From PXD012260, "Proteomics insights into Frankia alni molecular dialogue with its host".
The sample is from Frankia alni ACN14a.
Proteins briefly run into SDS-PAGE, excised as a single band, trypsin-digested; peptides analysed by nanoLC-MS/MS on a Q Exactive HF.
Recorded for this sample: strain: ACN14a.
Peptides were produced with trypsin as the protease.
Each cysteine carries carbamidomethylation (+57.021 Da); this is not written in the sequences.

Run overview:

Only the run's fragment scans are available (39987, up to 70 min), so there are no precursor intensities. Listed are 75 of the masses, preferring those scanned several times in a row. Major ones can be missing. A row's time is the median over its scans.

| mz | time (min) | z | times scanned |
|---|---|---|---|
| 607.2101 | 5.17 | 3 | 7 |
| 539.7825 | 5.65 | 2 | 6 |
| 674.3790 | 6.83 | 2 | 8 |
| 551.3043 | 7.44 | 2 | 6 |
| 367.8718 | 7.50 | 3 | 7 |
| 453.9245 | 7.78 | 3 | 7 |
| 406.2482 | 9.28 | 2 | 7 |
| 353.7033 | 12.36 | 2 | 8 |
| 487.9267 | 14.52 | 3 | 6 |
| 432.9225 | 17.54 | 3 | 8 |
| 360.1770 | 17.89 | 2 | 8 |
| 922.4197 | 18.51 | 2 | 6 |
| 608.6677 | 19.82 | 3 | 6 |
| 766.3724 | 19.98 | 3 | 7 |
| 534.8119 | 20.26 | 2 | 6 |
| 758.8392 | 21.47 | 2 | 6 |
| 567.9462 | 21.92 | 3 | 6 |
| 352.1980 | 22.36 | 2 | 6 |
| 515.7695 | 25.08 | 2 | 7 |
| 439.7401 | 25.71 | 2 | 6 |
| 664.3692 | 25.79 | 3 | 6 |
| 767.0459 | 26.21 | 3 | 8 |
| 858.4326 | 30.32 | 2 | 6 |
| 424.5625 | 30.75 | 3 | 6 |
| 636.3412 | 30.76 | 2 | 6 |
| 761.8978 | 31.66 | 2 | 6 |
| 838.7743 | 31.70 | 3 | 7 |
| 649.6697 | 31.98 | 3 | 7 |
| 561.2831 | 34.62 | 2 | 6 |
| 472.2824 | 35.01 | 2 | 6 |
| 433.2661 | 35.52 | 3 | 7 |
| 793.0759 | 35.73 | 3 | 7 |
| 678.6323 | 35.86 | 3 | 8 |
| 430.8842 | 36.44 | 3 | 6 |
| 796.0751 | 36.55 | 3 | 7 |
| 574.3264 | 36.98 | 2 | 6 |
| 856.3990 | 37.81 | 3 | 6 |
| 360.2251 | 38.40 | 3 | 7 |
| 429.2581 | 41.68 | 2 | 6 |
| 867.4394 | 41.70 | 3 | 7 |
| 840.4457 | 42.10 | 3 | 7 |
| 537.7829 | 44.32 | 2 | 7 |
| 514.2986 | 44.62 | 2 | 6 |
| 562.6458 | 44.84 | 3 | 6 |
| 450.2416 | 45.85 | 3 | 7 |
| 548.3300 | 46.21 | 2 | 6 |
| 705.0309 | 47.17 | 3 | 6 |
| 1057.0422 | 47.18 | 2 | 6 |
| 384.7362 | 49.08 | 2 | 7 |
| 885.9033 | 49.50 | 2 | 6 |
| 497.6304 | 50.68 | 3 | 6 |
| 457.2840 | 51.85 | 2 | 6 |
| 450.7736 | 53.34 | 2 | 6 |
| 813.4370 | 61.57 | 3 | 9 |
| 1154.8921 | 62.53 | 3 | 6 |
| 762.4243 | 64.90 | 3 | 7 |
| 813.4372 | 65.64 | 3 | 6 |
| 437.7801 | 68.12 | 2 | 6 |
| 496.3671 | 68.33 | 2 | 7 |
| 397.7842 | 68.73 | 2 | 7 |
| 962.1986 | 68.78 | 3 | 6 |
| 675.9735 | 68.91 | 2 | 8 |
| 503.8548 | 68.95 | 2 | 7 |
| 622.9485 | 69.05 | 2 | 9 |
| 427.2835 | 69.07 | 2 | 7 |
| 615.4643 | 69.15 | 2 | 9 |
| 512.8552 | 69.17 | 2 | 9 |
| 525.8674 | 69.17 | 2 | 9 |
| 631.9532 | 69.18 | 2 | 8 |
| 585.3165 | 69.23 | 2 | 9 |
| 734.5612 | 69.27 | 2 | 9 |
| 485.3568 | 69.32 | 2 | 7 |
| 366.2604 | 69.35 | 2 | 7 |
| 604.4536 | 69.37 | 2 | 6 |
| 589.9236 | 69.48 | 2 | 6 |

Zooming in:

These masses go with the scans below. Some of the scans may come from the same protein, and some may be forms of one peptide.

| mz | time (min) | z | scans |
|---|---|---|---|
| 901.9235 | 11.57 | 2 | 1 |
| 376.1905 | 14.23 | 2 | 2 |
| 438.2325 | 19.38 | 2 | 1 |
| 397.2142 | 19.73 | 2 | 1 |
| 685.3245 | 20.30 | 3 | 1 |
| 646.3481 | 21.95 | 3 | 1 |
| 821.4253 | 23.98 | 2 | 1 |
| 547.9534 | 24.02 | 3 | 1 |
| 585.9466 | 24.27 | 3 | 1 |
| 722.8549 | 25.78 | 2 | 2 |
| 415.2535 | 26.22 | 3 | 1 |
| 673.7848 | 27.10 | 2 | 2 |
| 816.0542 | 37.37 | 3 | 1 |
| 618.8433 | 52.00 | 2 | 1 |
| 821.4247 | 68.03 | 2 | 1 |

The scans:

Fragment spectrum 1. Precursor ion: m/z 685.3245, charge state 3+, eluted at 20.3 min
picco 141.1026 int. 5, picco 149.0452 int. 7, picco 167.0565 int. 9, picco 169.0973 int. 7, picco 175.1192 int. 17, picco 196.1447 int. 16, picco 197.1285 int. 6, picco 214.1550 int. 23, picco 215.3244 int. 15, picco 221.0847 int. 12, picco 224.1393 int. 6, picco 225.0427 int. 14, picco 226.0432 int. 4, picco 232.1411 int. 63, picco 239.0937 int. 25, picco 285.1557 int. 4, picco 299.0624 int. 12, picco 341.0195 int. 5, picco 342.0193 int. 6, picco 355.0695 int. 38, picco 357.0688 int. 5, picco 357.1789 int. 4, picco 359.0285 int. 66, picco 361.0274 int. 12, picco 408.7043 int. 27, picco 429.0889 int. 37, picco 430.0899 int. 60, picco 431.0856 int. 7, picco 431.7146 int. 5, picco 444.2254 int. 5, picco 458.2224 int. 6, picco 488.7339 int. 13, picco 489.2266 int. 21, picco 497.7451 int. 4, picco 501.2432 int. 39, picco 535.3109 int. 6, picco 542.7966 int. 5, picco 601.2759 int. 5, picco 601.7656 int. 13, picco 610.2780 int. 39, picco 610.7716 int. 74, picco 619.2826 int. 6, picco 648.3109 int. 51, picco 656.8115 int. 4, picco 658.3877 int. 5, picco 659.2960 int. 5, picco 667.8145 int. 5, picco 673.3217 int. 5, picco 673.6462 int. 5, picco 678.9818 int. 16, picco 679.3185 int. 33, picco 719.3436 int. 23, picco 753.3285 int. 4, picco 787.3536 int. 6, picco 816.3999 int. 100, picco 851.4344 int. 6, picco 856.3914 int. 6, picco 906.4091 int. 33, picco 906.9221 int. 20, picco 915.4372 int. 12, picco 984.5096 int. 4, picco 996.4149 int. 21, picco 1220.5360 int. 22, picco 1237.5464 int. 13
Annotated peaks:
141.1026,internal PA-CO
169.0973,internal PA
175.1192,y(1)
214.1550,a(2)
224.1393,b(2)-H2O
232.1411,y(2)
408.7043,y(8)²⁺
431.7146,b(8)-NH3²⁺
444.2254,y(4)
488.7339,b(9)-H2O²⁺
489.2266,b(9)-NH3²⁺
501.2432,y(5)
610.2780,b(11)-H2O²⁺
610.7716,b(11)-NH3²⁺
619.2826,b(11)²⁺
648.3109,y(6)
659.2960,b(12)-NH3²⁺
667.8145,b(12)²⁺
678.9818,p-H2O³⁺
679.3185,p-NH3³⁺
719.3436,y(7)
787.3536,y(15)²⁺
816.3999,y(8)
906.4091,y(17)²⁺
1220.5360,b(11)-NH3
Candidates, best first:
* QLTHARGDDQDPAFGPDGR via the M+1 peak (confidence 99%)
Protein: Serine/threonine protein kinase (FRAAL1583, Q0RQD7)

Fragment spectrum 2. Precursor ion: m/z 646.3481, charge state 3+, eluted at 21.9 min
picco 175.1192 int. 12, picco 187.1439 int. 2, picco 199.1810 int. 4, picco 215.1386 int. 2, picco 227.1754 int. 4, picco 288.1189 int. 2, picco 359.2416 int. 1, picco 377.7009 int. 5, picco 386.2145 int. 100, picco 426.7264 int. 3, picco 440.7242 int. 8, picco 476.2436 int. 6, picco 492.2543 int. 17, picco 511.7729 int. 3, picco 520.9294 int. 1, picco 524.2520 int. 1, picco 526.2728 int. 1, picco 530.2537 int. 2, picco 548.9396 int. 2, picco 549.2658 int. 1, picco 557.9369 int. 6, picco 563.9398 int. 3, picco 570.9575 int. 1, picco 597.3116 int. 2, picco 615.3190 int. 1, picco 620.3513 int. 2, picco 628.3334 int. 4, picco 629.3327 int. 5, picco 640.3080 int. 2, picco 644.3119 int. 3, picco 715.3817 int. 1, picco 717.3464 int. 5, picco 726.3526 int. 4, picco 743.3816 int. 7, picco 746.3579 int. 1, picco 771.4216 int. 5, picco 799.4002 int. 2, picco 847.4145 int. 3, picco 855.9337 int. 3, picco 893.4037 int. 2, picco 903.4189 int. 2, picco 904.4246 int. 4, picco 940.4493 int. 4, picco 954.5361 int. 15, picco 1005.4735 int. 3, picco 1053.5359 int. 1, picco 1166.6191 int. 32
Annotated peaks:
175.1192,y(1)
199.1810,a(2)
227.1754,b(2)
377.7009,y(7)-NH3²⁺
386.2145,y(7)²⁺
492.2543,y(9)²⁺
570.9575,y(16)³⁺
597.3116,internal PGSAQR
726.3526,y(13)-H2O²⁺
771.4216,y(7)
799.4002,y(15)²⁺
847.4145,y(16)-NH3²⁺
855.9337,y(16)²⁺
954.5361,b(9)
1166.6191,b(11)
Candidates, best first:
* ILLGAQSRDPDPGSAQRR (confidence 90%)
Protein: SSD domain-containing protein (FRAAL6779, Q0RAY7)

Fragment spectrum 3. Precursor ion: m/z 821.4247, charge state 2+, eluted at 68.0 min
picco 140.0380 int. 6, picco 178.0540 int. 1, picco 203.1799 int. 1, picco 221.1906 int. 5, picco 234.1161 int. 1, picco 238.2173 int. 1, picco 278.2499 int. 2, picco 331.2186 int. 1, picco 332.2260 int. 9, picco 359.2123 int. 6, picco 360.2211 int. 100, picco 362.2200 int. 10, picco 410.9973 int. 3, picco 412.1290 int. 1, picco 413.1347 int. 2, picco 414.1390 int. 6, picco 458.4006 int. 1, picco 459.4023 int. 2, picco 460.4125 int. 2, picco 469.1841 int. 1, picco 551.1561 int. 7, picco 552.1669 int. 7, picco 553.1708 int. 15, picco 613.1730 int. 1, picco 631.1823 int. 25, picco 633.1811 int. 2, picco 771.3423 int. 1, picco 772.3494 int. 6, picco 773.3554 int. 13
Annotated peaks: no ion series assigned
Candidates, best first: unknown

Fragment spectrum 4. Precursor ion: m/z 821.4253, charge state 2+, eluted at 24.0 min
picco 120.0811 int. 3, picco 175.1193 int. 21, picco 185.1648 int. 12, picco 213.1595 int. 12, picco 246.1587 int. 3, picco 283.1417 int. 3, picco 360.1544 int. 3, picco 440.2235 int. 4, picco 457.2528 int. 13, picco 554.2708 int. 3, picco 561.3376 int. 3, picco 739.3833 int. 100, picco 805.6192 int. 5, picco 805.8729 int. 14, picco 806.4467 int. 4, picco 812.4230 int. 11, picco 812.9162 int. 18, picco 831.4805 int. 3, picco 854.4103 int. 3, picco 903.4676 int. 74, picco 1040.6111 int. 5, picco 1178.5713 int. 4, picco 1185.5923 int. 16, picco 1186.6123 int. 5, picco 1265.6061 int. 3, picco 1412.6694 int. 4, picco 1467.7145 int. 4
Annotated peaks:
120.0811,F immonium
175.1193,y(1)
185.1648,a(2)
213.1595,b(2)
246.1587,y(2)
283.1417,internal PAN
440.2235,y(4)-NH3
457.2528,y(4)
554.2708,y(5)-NH3
739.3833,y(7)
812.4230,p-H2O²⁺
812.9162,p-NH3²⁺
854.4103,y(8)
903.4676,b(8)
1178.5713,y(11)-NH3
1185.5923,b(11)
1265.6061,b(12)-NH3
1412.6694,y(13)-NH3
1467.7145,b(14)
Candidates, best first:
* IVFSGQRDPANPNAR (confidence 90%)
Protein: Serine/threonine protein kinase (FRAAL1583, Q0RQD7)

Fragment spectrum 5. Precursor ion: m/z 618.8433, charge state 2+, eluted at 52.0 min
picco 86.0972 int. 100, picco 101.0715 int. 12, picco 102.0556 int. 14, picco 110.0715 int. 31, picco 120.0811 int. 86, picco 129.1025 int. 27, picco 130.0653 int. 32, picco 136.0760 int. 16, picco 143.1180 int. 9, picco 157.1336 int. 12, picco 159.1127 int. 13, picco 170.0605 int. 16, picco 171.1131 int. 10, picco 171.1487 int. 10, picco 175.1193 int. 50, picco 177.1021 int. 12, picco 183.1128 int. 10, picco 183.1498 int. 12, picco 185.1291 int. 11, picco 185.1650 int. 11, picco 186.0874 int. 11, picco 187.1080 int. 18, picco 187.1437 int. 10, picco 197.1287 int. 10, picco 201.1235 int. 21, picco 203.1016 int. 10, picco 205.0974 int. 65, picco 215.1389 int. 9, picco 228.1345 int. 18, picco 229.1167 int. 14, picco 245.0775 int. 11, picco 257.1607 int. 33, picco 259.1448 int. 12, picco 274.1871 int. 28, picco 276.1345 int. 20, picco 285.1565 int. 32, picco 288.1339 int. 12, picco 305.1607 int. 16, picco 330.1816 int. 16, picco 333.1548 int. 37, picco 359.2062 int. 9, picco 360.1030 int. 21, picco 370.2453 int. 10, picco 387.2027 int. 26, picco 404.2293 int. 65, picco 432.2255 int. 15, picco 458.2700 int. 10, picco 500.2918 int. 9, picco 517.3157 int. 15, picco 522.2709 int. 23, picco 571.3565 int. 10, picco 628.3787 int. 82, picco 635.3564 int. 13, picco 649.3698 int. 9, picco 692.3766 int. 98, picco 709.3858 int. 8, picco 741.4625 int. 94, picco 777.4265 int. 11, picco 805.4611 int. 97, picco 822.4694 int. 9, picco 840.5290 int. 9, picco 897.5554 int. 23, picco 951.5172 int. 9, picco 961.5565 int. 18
Annotated peaks:
86.0972,L/I immonium
120.0811,F immonium
143.1180,internal LG-CO
171.1131,internal LG
175.1193,y(1)
177.1021,a(2)
186.0874,internal GAG
187.1437,internal LT-CO
197.1287,internal LT-H2O
205.0974,b(2)
215.1389,internal LT
228.1345,internal AGV
257.1607,y(2)-NH3
274.1871,y(2)
276.1345,b(3)
285.1565,internal GAGV
305.1607,a(4)
333.1548,b(4)
404.2293,a(5)
432.2255,b(5)
458.2700,y(4)-CH4SO
522.2709,y(4)
571.3565,y(5)-CH4SO
628.3787,y(6)-CH4SO
635.3564,y(5)
692.3766,y(6)
741.4625,y(7)-CH4SO
805.4611,y(7)
840.5290,y(8)-CH4SO
897.5554,y(9)-CH4SO
961.5565,y(9)
Candidates, best first:
* FGAGVLGLTM(+15.99)VR (confidence 99%)
Protein: Clp R domain-containing protein (FRAAL0118, Q0RUE2)

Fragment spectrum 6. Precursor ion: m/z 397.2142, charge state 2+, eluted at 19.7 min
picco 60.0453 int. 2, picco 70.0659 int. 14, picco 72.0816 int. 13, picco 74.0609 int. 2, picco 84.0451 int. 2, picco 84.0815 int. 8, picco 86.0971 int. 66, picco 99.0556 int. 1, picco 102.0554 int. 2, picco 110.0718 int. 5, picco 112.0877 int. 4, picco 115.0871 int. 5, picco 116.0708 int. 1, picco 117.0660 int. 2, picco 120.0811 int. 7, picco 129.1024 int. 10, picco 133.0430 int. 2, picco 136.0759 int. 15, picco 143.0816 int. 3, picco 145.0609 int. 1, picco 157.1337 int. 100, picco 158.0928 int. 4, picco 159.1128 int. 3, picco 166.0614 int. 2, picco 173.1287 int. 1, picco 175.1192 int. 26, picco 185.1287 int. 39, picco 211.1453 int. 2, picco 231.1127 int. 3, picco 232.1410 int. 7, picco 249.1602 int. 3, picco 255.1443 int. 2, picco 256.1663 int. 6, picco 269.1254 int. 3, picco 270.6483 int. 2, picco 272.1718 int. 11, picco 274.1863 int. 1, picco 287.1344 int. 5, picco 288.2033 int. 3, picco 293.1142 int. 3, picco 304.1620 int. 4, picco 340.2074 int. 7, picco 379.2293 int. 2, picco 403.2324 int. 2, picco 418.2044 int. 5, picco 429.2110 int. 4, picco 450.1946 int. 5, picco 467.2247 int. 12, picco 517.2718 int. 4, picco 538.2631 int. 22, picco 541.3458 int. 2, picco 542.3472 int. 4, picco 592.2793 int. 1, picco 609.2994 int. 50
Annotated peaks:
84.0451,E-H2O immonium
86.0971,L/I immonium
102.0554,E immonium
112.0877,R-NH3 immonium
115.0871,internal AA-CO
136.0759,Y immonium
143.0816,internal AA
157.1337,a(2)
158.0928,y(1)-NH3
175.1192,y(1)
185.1287,b(2)
256.1663,b(3)
287.1344,y(2)-NH3
293.1142,internal YE
304.1620,y(2)
450.1946,y(3)-NH3
467.2247,y(3)
538.2631,y(4)
592.2793,y(5)-NH3
609.2994,y(5)
Candidates, best first:
* ALAAYER (confidence 95%)
Protein: Acetyltransferase (FRAAL5990, Q0RD58)

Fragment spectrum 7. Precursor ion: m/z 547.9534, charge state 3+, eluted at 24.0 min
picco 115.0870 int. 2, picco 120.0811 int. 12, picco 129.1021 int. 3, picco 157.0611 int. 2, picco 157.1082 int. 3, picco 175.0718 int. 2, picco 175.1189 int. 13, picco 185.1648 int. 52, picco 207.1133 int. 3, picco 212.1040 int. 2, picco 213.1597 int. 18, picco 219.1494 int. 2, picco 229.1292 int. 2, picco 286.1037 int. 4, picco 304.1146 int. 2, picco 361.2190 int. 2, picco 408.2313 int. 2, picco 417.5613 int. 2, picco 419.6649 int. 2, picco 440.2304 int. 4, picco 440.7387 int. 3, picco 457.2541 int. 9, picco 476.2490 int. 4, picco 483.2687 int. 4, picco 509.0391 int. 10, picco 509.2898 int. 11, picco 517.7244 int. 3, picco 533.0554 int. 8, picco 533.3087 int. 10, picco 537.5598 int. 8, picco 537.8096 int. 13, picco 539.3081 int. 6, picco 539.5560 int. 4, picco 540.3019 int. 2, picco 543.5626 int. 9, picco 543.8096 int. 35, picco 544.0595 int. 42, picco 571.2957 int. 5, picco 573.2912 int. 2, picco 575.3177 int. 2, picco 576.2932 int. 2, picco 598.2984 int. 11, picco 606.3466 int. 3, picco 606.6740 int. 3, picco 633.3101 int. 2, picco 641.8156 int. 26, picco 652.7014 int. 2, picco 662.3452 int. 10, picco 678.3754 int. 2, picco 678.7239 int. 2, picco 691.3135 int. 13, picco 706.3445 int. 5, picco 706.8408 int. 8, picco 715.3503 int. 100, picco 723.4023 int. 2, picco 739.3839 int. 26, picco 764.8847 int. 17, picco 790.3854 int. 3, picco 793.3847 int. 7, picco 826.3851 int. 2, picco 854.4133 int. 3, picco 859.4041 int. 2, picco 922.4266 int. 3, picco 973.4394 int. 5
Same neutral mass as scan 4, at another charge and at about the same time. Shared peaks include scan 4's b(2), y(1), y(4), y(7) and y(8).
Annotated peaks:
120.0811,F immonium
157.1082,y(1)-H2O
175.1189,y(1)
185.1648,a(2)
212.1040,internal NP
213.1597,b(2)
229.1292,y(4)²⁺
457.2541,y(4)
571.2957,y(5)
598.2984,y(11)²⁺
641.8156,y(12)²⁺
706.3445,y(13)-H2O²⁺
706.8408,y(13)-NH3²⁺
715.3503,y(13)²⁺
739.3839,y(7)
764.8847,y(14)²⁺
854.4133,y(8)
Candidates, best first:
* IVFSGQRDPANPNAR (confidence 99%)
Protein: Serine/threonine protein kinase (FRAAL1583, Q0RQD7)

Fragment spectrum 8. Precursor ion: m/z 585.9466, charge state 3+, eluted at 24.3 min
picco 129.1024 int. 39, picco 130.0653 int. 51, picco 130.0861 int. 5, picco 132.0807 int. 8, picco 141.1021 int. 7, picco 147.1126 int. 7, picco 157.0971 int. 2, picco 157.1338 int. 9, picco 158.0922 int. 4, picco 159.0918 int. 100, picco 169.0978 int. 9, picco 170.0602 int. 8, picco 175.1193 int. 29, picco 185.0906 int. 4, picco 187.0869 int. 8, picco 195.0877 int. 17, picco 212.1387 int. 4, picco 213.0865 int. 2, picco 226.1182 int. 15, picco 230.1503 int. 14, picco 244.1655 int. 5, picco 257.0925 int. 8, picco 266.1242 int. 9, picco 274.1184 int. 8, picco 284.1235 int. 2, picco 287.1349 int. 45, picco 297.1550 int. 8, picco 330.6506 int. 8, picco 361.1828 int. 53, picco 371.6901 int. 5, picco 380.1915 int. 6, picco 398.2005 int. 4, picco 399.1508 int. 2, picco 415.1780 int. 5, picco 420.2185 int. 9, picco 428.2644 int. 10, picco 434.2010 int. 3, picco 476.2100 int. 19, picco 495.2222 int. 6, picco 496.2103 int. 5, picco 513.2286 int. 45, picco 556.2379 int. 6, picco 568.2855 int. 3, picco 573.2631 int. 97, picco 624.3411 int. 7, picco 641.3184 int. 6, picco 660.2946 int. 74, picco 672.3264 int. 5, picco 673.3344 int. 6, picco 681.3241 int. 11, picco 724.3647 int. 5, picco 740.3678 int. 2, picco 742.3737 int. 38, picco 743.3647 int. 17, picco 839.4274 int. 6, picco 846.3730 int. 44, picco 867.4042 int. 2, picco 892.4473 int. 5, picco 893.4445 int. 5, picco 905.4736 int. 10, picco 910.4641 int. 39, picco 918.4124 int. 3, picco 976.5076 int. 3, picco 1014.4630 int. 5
Annotated peaks:
141.1021,internal PA-CO
157.0971,internal SP-CO
158.0922,y(1)-NH3
159.0918,W immonium
169.0978,internal PA
175.1193,y(1)
185.0906,internal SP
212.1387,b(2)-H2O
213.0865,internal DP
226.1182,internal PQ
230.1503,b(2)
274.1184,internal WS
284.1235,internal DPA
287.1349,y(5)²⁺
297.1550,internal PQA
330.6506,y(6)²⁺
361.1828,y(3)
371.6901,b(7)²⁺
398.2005,internal PQAT
399.1508,internal PDGE
415.1780,y(7)-NH3²⁺
420.2185,b(8)²⁺
476.2100,y(4)
513.2286,internal PQATD
556.2379,y(5)-NH3
573.2631,y(5)
660.2946,y(6)
724.3647,b(7)-H2O
742.3737,b(7)
839.4274,b(8)
846.3730,y(7)
892.4473,b(9)-H2O
893.4445,b(9)-NH3
910.4641,b(9)
1014.4630,y(9)
Candidates, best first:
* TKPQATDPAWSPDGER (confidence 98%)
Protein: Serine/threonine protein kinase (FRAAL1583, Q0RQD7)

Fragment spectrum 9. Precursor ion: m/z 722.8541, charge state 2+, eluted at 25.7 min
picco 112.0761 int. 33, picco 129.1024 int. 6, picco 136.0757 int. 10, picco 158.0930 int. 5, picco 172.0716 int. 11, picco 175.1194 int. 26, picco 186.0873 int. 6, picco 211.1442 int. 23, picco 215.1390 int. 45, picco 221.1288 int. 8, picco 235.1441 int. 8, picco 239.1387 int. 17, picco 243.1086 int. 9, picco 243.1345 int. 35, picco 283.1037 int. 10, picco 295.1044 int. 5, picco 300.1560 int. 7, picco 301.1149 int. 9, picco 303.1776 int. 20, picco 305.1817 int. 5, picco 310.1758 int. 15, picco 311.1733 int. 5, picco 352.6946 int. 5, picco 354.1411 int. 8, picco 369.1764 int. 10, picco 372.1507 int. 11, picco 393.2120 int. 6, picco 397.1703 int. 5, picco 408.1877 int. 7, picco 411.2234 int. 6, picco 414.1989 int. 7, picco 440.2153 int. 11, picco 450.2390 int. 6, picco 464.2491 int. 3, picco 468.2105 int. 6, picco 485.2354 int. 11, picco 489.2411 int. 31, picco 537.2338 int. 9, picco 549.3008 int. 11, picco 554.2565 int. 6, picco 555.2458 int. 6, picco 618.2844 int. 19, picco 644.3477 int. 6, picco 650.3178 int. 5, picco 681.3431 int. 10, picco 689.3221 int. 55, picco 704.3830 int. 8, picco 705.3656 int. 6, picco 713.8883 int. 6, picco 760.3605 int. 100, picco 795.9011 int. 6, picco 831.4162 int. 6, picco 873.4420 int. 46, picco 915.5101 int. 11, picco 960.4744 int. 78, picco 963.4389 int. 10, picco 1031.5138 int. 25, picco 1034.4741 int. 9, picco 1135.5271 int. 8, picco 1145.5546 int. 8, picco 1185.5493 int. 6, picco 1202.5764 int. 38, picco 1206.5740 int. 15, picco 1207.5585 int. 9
Annotated peaks:
158.0930,y(1)-NH3
172.0716,internal GN
175.1194,y(1)
186.0873,internal NA
215.1390,a(2)
243.1086,internal GNA
243.1345,b(2)
283.1037,internal EGN-H2O
300.1560,b(3)
301.1149,internal EGN
303.1776,y(3)
372.1507,internal EGNA
397.1703,b(4)-NH3
414.1989,b(4)
468.2105,b(5)-NH3
485.2354,b(5)
489.2411,y(5)
554.2565,b(6)-H2O
555.2458,b(6)-NH3
618.2844,y(6)
689.3221,y(7)
760.3605,y(8)
873.4420,y(9)
960.4744,y(10)
1031.5138,y(11)
1145.5546,y(12)
1185.5493,y(13)-NH3
1202.5764,y(13)
Candidates, best first:
* LEGNASLAAEGEGAR (confidence 99%)
Protein: SSD domain-containing protein (FRAAL6779, Q0RAY7)

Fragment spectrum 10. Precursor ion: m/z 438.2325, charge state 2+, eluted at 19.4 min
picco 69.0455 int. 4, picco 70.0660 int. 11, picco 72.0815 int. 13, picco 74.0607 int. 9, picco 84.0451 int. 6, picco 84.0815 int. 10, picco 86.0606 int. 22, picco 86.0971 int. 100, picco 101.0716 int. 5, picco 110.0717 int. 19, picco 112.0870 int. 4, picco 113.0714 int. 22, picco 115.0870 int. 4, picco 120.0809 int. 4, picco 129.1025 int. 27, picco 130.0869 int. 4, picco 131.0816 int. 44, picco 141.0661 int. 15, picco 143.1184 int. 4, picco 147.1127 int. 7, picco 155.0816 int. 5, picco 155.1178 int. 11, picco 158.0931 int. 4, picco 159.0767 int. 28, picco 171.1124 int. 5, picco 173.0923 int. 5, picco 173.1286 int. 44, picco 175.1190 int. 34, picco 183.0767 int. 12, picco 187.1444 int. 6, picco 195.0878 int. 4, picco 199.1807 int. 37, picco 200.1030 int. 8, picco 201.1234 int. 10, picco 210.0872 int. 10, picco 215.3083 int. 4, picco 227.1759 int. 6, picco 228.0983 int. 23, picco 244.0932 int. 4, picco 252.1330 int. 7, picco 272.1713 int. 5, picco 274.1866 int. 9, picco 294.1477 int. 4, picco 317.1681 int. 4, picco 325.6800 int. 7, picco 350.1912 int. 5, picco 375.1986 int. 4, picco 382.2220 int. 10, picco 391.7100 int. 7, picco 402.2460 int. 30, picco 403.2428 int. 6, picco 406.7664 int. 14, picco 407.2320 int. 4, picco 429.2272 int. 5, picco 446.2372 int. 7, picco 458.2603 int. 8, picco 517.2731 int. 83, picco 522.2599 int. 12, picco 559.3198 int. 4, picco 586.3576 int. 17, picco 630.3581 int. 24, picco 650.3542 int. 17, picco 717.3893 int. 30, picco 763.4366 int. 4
Annotated peaks:
72.0815,V immonium
74.0607,T immonium
84.0451,Q-NH3 immonium
86.0971,L/I immonium
101.0716,Q immonium
112.0870,R-NH3 immonium
131.0816,a(2)
141.0661,b(2)-H2O
158.0931,y(1)-NH3
159.0767,b(2)
173.1286,internal SL-CO
175.1190,y(1)
201.1234,internal SL
228.0983,b(3)-H2O
244.0932,internal DQ
274.1866,y(2)
350.1912,y(6)-H2O²⁺
402.2460,y(3)
429.2272,p-H2O²⁺
517.2731,y(4)
630.3581,y(5)
717.3893,y(6)
Candidates, best first:
* GTSLDQVR (confidence 99%)
Protein: Clp R domain-containing protein (FRAAL0118, Q0RUE2)

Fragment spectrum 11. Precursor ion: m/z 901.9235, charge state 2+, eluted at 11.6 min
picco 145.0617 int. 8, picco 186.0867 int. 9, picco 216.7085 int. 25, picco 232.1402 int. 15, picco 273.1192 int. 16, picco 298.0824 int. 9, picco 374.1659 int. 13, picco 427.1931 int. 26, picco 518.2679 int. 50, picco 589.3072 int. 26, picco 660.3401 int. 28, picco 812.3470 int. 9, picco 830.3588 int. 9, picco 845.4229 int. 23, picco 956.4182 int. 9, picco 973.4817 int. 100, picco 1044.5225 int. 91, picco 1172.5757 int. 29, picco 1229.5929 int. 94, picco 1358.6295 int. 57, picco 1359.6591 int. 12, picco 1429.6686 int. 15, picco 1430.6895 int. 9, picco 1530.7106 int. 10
Annotated peaks:
145.0617,b(2)
186.0867,internal GQ
232.1402,y(2)
273.1192,b(3)
374.1659,b(4)
427.1931,b(5)-H2O
518.2679,y(6)
589.3072,y(7)
660.3401,y(8)
812.3470,b(9)-H2O
830.3588,b(9)
845.4229,y(10)
973.4817,y(12)
1044.5225,y(13)
1172.5757,y(14)
1229.5929,y(15)
1358.6295,y(16)
1429.6686,y(17)
1530.7106,y(18)
Candidates, best first:
* SGQTAEGQAAGGQAAGGTAGR (confidence 99%)
Protein: Acyl-CoA dehydrogenase (FRAAL3145, Q0RL16)

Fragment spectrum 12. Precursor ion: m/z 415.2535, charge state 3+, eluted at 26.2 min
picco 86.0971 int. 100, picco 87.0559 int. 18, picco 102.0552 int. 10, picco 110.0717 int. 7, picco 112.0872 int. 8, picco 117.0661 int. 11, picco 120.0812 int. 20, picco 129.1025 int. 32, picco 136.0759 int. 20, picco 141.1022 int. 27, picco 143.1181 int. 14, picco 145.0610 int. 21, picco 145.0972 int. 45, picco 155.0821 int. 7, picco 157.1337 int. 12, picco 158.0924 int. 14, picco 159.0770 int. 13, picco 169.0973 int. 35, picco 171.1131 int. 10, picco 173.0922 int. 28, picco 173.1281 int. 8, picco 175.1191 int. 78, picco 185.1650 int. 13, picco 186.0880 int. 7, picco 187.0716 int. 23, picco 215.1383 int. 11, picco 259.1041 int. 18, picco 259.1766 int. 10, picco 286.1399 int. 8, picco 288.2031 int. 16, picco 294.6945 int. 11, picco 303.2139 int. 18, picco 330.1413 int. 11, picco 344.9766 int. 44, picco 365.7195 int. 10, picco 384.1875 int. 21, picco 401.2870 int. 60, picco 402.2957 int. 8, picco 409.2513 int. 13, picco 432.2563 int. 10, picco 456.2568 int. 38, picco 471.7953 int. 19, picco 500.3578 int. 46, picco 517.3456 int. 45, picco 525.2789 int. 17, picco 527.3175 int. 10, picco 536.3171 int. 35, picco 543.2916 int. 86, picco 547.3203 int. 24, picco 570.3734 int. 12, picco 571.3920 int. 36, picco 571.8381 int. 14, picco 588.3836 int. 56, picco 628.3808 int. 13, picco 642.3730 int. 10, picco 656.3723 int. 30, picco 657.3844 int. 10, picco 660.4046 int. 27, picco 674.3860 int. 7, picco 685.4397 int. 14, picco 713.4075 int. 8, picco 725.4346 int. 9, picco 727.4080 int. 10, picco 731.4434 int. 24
Annotated peaks:
86.0971,L/I immonium
112.0872,R-NH3 immonium
158.0924,y(1)-NH3
175.1191,y(1)
259.1766,y(4)²⁺
294.6945,y(5)²⁺
303.2139,y(2)
409.2513,p-H2O³⁺
456.2568,b(4)
517.3456,y(4)
525.2789,b(5)-H2O
543.2916,b(5)
570.3734,y(5)-H2O
588.3836,y(5)
628.3808,a(6)
656.3723,b(6)
727.4080,b(7)
Candidates, best first:
* RLADSLATLKR (confidence 99%)
Protein: SSD domain-containing protein (FRAAL6779, Q0RAY7)

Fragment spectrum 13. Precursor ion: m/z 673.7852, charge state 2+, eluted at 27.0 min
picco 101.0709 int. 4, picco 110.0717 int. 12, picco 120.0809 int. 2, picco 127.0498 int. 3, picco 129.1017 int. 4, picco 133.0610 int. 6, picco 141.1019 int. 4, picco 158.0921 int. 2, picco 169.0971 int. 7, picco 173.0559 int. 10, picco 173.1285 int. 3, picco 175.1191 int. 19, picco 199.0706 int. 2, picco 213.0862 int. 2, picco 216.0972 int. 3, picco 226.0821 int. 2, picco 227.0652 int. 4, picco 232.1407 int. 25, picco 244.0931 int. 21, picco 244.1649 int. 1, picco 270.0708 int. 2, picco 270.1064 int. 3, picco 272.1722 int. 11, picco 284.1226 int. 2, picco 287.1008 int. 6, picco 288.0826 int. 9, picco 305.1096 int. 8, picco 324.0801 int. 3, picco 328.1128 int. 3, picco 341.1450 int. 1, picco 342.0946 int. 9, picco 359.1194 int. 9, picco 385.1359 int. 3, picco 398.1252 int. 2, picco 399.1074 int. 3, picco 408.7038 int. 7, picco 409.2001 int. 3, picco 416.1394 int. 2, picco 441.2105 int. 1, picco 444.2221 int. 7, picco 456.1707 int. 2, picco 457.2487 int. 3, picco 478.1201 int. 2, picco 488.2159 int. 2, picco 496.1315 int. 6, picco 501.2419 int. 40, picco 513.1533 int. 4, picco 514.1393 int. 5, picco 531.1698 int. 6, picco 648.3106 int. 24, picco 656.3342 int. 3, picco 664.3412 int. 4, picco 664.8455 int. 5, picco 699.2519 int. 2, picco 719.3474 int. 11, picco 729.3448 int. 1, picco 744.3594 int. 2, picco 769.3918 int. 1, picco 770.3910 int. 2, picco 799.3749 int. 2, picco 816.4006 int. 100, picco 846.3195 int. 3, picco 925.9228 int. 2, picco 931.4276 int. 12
Annotated peaks:
101.0709,Q immonium
120.0809,F immonium
141.1019,internal PA-CO
158.0921,y(1)-NH3
169.0971,internal PA
173.0559,b(2)
175.1191,y(1)
213.0862,internal DP
216.0972,internal DQ-CO
232.1407,y(2)
244.0931,internal DQ
270.0708,b(3)-H2O
270.1064,internal GPD
284.1226,internal DPA
288.0826,b(3)
341.1450,internal QDP
359.1194,internal DDQ
408.7038,y(8)²⁺
416.1394,b(4)
444.2221,y(4)
456.1707,internal DQDP
501.2419,y(5)
513.1533,b(5)-H2O
514.1393,b(5)-NH3
531.1698,b(5)
648.3106,y(6)
699.2519,b(7)
719.3474,y(7)
799.3749,y(8)-NH3
816.4006,y(8)
846.3195,b(8)
931.4276,y(9)
Candidates, best first:
* GDDQDPAFGPDGR (confidence 99%)
Protein: Serine/threonine protein kinase (FRAAL1583, Q0RQD7)

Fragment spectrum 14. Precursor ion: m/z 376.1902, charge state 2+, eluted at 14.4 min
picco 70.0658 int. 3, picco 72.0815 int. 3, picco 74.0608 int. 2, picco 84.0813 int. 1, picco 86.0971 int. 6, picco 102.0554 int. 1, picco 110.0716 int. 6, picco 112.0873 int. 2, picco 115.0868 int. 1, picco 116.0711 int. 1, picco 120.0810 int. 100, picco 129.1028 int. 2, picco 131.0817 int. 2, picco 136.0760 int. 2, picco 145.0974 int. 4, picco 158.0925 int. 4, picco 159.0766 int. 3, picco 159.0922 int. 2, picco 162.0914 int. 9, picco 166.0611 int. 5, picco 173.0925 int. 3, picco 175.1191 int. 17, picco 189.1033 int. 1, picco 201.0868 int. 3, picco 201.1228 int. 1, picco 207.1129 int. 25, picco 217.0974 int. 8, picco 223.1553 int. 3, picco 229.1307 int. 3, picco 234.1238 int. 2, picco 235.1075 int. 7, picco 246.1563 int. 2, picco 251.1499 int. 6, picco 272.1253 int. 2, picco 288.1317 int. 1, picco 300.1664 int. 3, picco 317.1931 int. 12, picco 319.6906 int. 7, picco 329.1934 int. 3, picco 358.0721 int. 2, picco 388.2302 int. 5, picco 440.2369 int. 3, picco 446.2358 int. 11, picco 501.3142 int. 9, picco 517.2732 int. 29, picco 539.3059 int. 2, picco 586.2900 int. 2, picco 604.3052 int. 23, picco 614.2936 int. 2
Annotated peaks:
102.0554,E immonium
112.0873,R-NH3 immonium
120.0810,F immonium
131.0817,internal SA-CO
158.0925,y(1)-NH3
159.0766,internal SA
173.0925,internal AE-CO
175.1191,y(1)
201.0868,internal AE
207.1129,a(2)
217.0974,b(2)-H2O
229.1307,y(2)-NH3
235.1075,b(2)
246.1563,y(2)
272.1253,internal AEA
288.1317,b(3)-H2O
300.1664,y(3)-NH3
317.1931,y(3)
446.2358,y(4)
517.2732,y(5)
586.2900,y(6)-H2O
604.3052,y(6)
Candidates, best first:
* FSAEAAR (confidence 99%)
Protein: Clp R domain-containing protein (FRAAL0118, Q0RUE2)

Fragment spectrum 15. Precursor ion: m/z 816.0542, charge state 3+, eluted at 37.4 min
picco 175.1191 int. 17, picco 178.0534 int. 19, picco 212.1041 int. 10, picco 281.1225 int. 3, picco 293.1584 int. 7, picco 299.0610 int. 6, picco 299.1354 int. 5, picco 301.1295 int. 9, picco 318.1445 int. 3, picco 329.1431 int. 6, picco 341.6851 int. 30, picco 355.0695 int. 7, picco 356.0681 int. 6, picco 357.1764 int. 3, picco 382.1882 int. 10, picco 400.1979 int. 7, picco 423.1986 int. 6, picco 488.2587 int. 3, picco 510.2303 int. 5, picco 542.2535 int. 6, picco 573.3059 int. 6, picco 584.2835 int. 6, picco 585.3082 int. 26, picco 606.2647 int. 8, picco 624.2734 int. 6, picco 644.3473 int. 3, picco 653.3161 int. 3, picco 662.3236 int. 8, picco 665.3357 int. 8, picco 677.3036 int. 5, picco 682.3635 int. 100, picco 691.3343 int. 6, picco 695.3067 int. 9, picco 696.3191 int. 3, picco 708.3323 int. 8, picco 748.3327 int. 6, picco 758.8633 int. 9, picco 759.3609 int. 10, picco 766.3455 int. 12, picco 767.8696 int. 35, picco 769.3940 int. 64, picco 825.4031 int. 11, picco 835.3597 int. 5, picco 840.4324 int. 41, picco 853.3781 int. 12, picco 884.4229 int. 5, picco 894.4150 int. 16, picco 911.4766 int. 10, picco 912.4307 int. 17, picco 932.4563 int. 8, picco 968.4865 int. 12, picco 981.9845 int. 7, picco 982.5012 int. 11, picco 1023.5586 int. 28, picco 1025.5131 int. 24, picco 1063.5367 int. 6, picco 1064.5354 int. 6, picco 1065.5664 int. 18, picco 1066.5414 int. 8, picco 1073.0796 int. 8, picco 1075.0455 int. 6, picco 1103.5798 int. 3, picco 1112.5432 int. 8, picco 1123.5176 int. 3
Annotated peaks:
175.1191,y(1)
212.1041,internal GGP
293.1584,y(7)²⁺
299.1354,internal GGPS
329.1431,internal GAEA
341.6851,y(8)²⁺
357.1764,b(4)
423.1986,internal PGGPGG
488.2587,y(6)
542.2535,b(7)
585.3082,y(7)
653.3161,y(17)-H2O²⁺
662.3236,y(17)²⁺
665.3357,y(8)-NH3
682.3635,y(8)
708.3323,b(9)-H2O
758.8633,y(20)-H2O²⁺
759.3609,y(20)-NH3²⁺
767.8696,y(20)²⁺
769.3940,y(9)
840.4324,y(10)
894.4150,b(10)-H2O
911.4766,y(11)
968.4865,y(12)
1025.5131,y(13)
1112.5432,y(14)
1123.5176,b(13)
Candidates, best first:
* VGAEAGGPSWPGGPGGSGGAASPPGGAGAR (confidence 90%)
Protein: Serine/threonine protein kinase (FRAAL1583, Q0RQD7)

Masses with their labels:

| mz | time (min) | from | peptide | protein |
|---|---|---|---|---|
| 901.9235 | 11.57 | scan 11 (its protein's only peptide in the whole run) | SGQTAEGQAAGGQAAGGTAGR | Acyl-CoA dehydrogenase (Q0RL16) (rests on one peptide) |
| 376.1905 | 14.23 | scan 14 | FSAEAAR | Clp R domain-containing protein (Q0RUE2) |
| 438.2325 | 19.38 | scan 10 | GTSLDQVR | Clp R domain-containing protein (Q0RUE2) |
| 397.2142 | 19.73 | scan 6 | ALAAYER | Acetyltransferase (Q0RD58) |
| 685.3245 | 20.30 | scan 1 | QLTHARGDDQDPAFGPDGR via the M+1 peak | Serine/threonine protein kinase (Q0RQD7) |
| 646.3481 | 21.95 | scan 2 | ILLGAQSRDPDPGSAQRR | SSD domain-containing protein (Q0RAY7) |
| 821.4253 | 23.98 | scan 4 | IVFSGQRDPANPNAR | Serine/threonine protein kinase (Q0RQD7) |
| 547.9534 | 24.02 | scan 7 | IVFSGQRDPANPNAR | Serine/threonine protein kinase (Q0RQD7) |
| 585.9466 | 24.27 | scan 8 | TKPQATDPAWSPDGER | Serine/threonine protein kinase (Q0RQD7) |
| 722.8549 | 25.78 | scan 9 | LEGNASLAAEGEGAR | SSD domain-containing protein (Q0RAY7) |
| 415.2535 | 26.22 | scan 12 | RLADSLATLKR | SSD domain-containing protein (Q0RAY7) |
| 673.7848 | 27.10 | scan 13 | GDDQDPAFGPDGR | Serine/threonine protein kinase (Q0RQD7) |
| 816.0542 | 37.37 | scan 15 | VGAEAGGPSWPGGPGGSGGAASPPGGAGAR | Serine/threonine protein kinase (Q0RQD7) |
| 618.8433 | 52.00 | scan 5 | FGAGVLGLTM(+15.99)VR | Clp R domain-containing protein (Q0RUE2) |
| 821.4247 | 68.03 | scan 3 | unassigned | - |

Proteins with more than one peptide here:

- Scans 1, 4, 7, 8, 13 and 15: 5 peptides of Serine/threonine protein kinase (FRAAL1583, Q0RQD7). These scans cover residues 379-408, 617-632 and 705-738 of its 770 residues.
- Scans 2, 9 and 12: 3 peptides of SSD domain-containing protein (FRAAL6779, Q0RAY7). These scans cover residues 155-182 and 230-244 of its 894 residues.
- Scans 5, 10 and 14: 3 peptides of Clp R domain-containing protein (FRAAL0118, Q0RUE2). These scans cover residues 98-109, 128-134 and 176-183 of its 199 residues.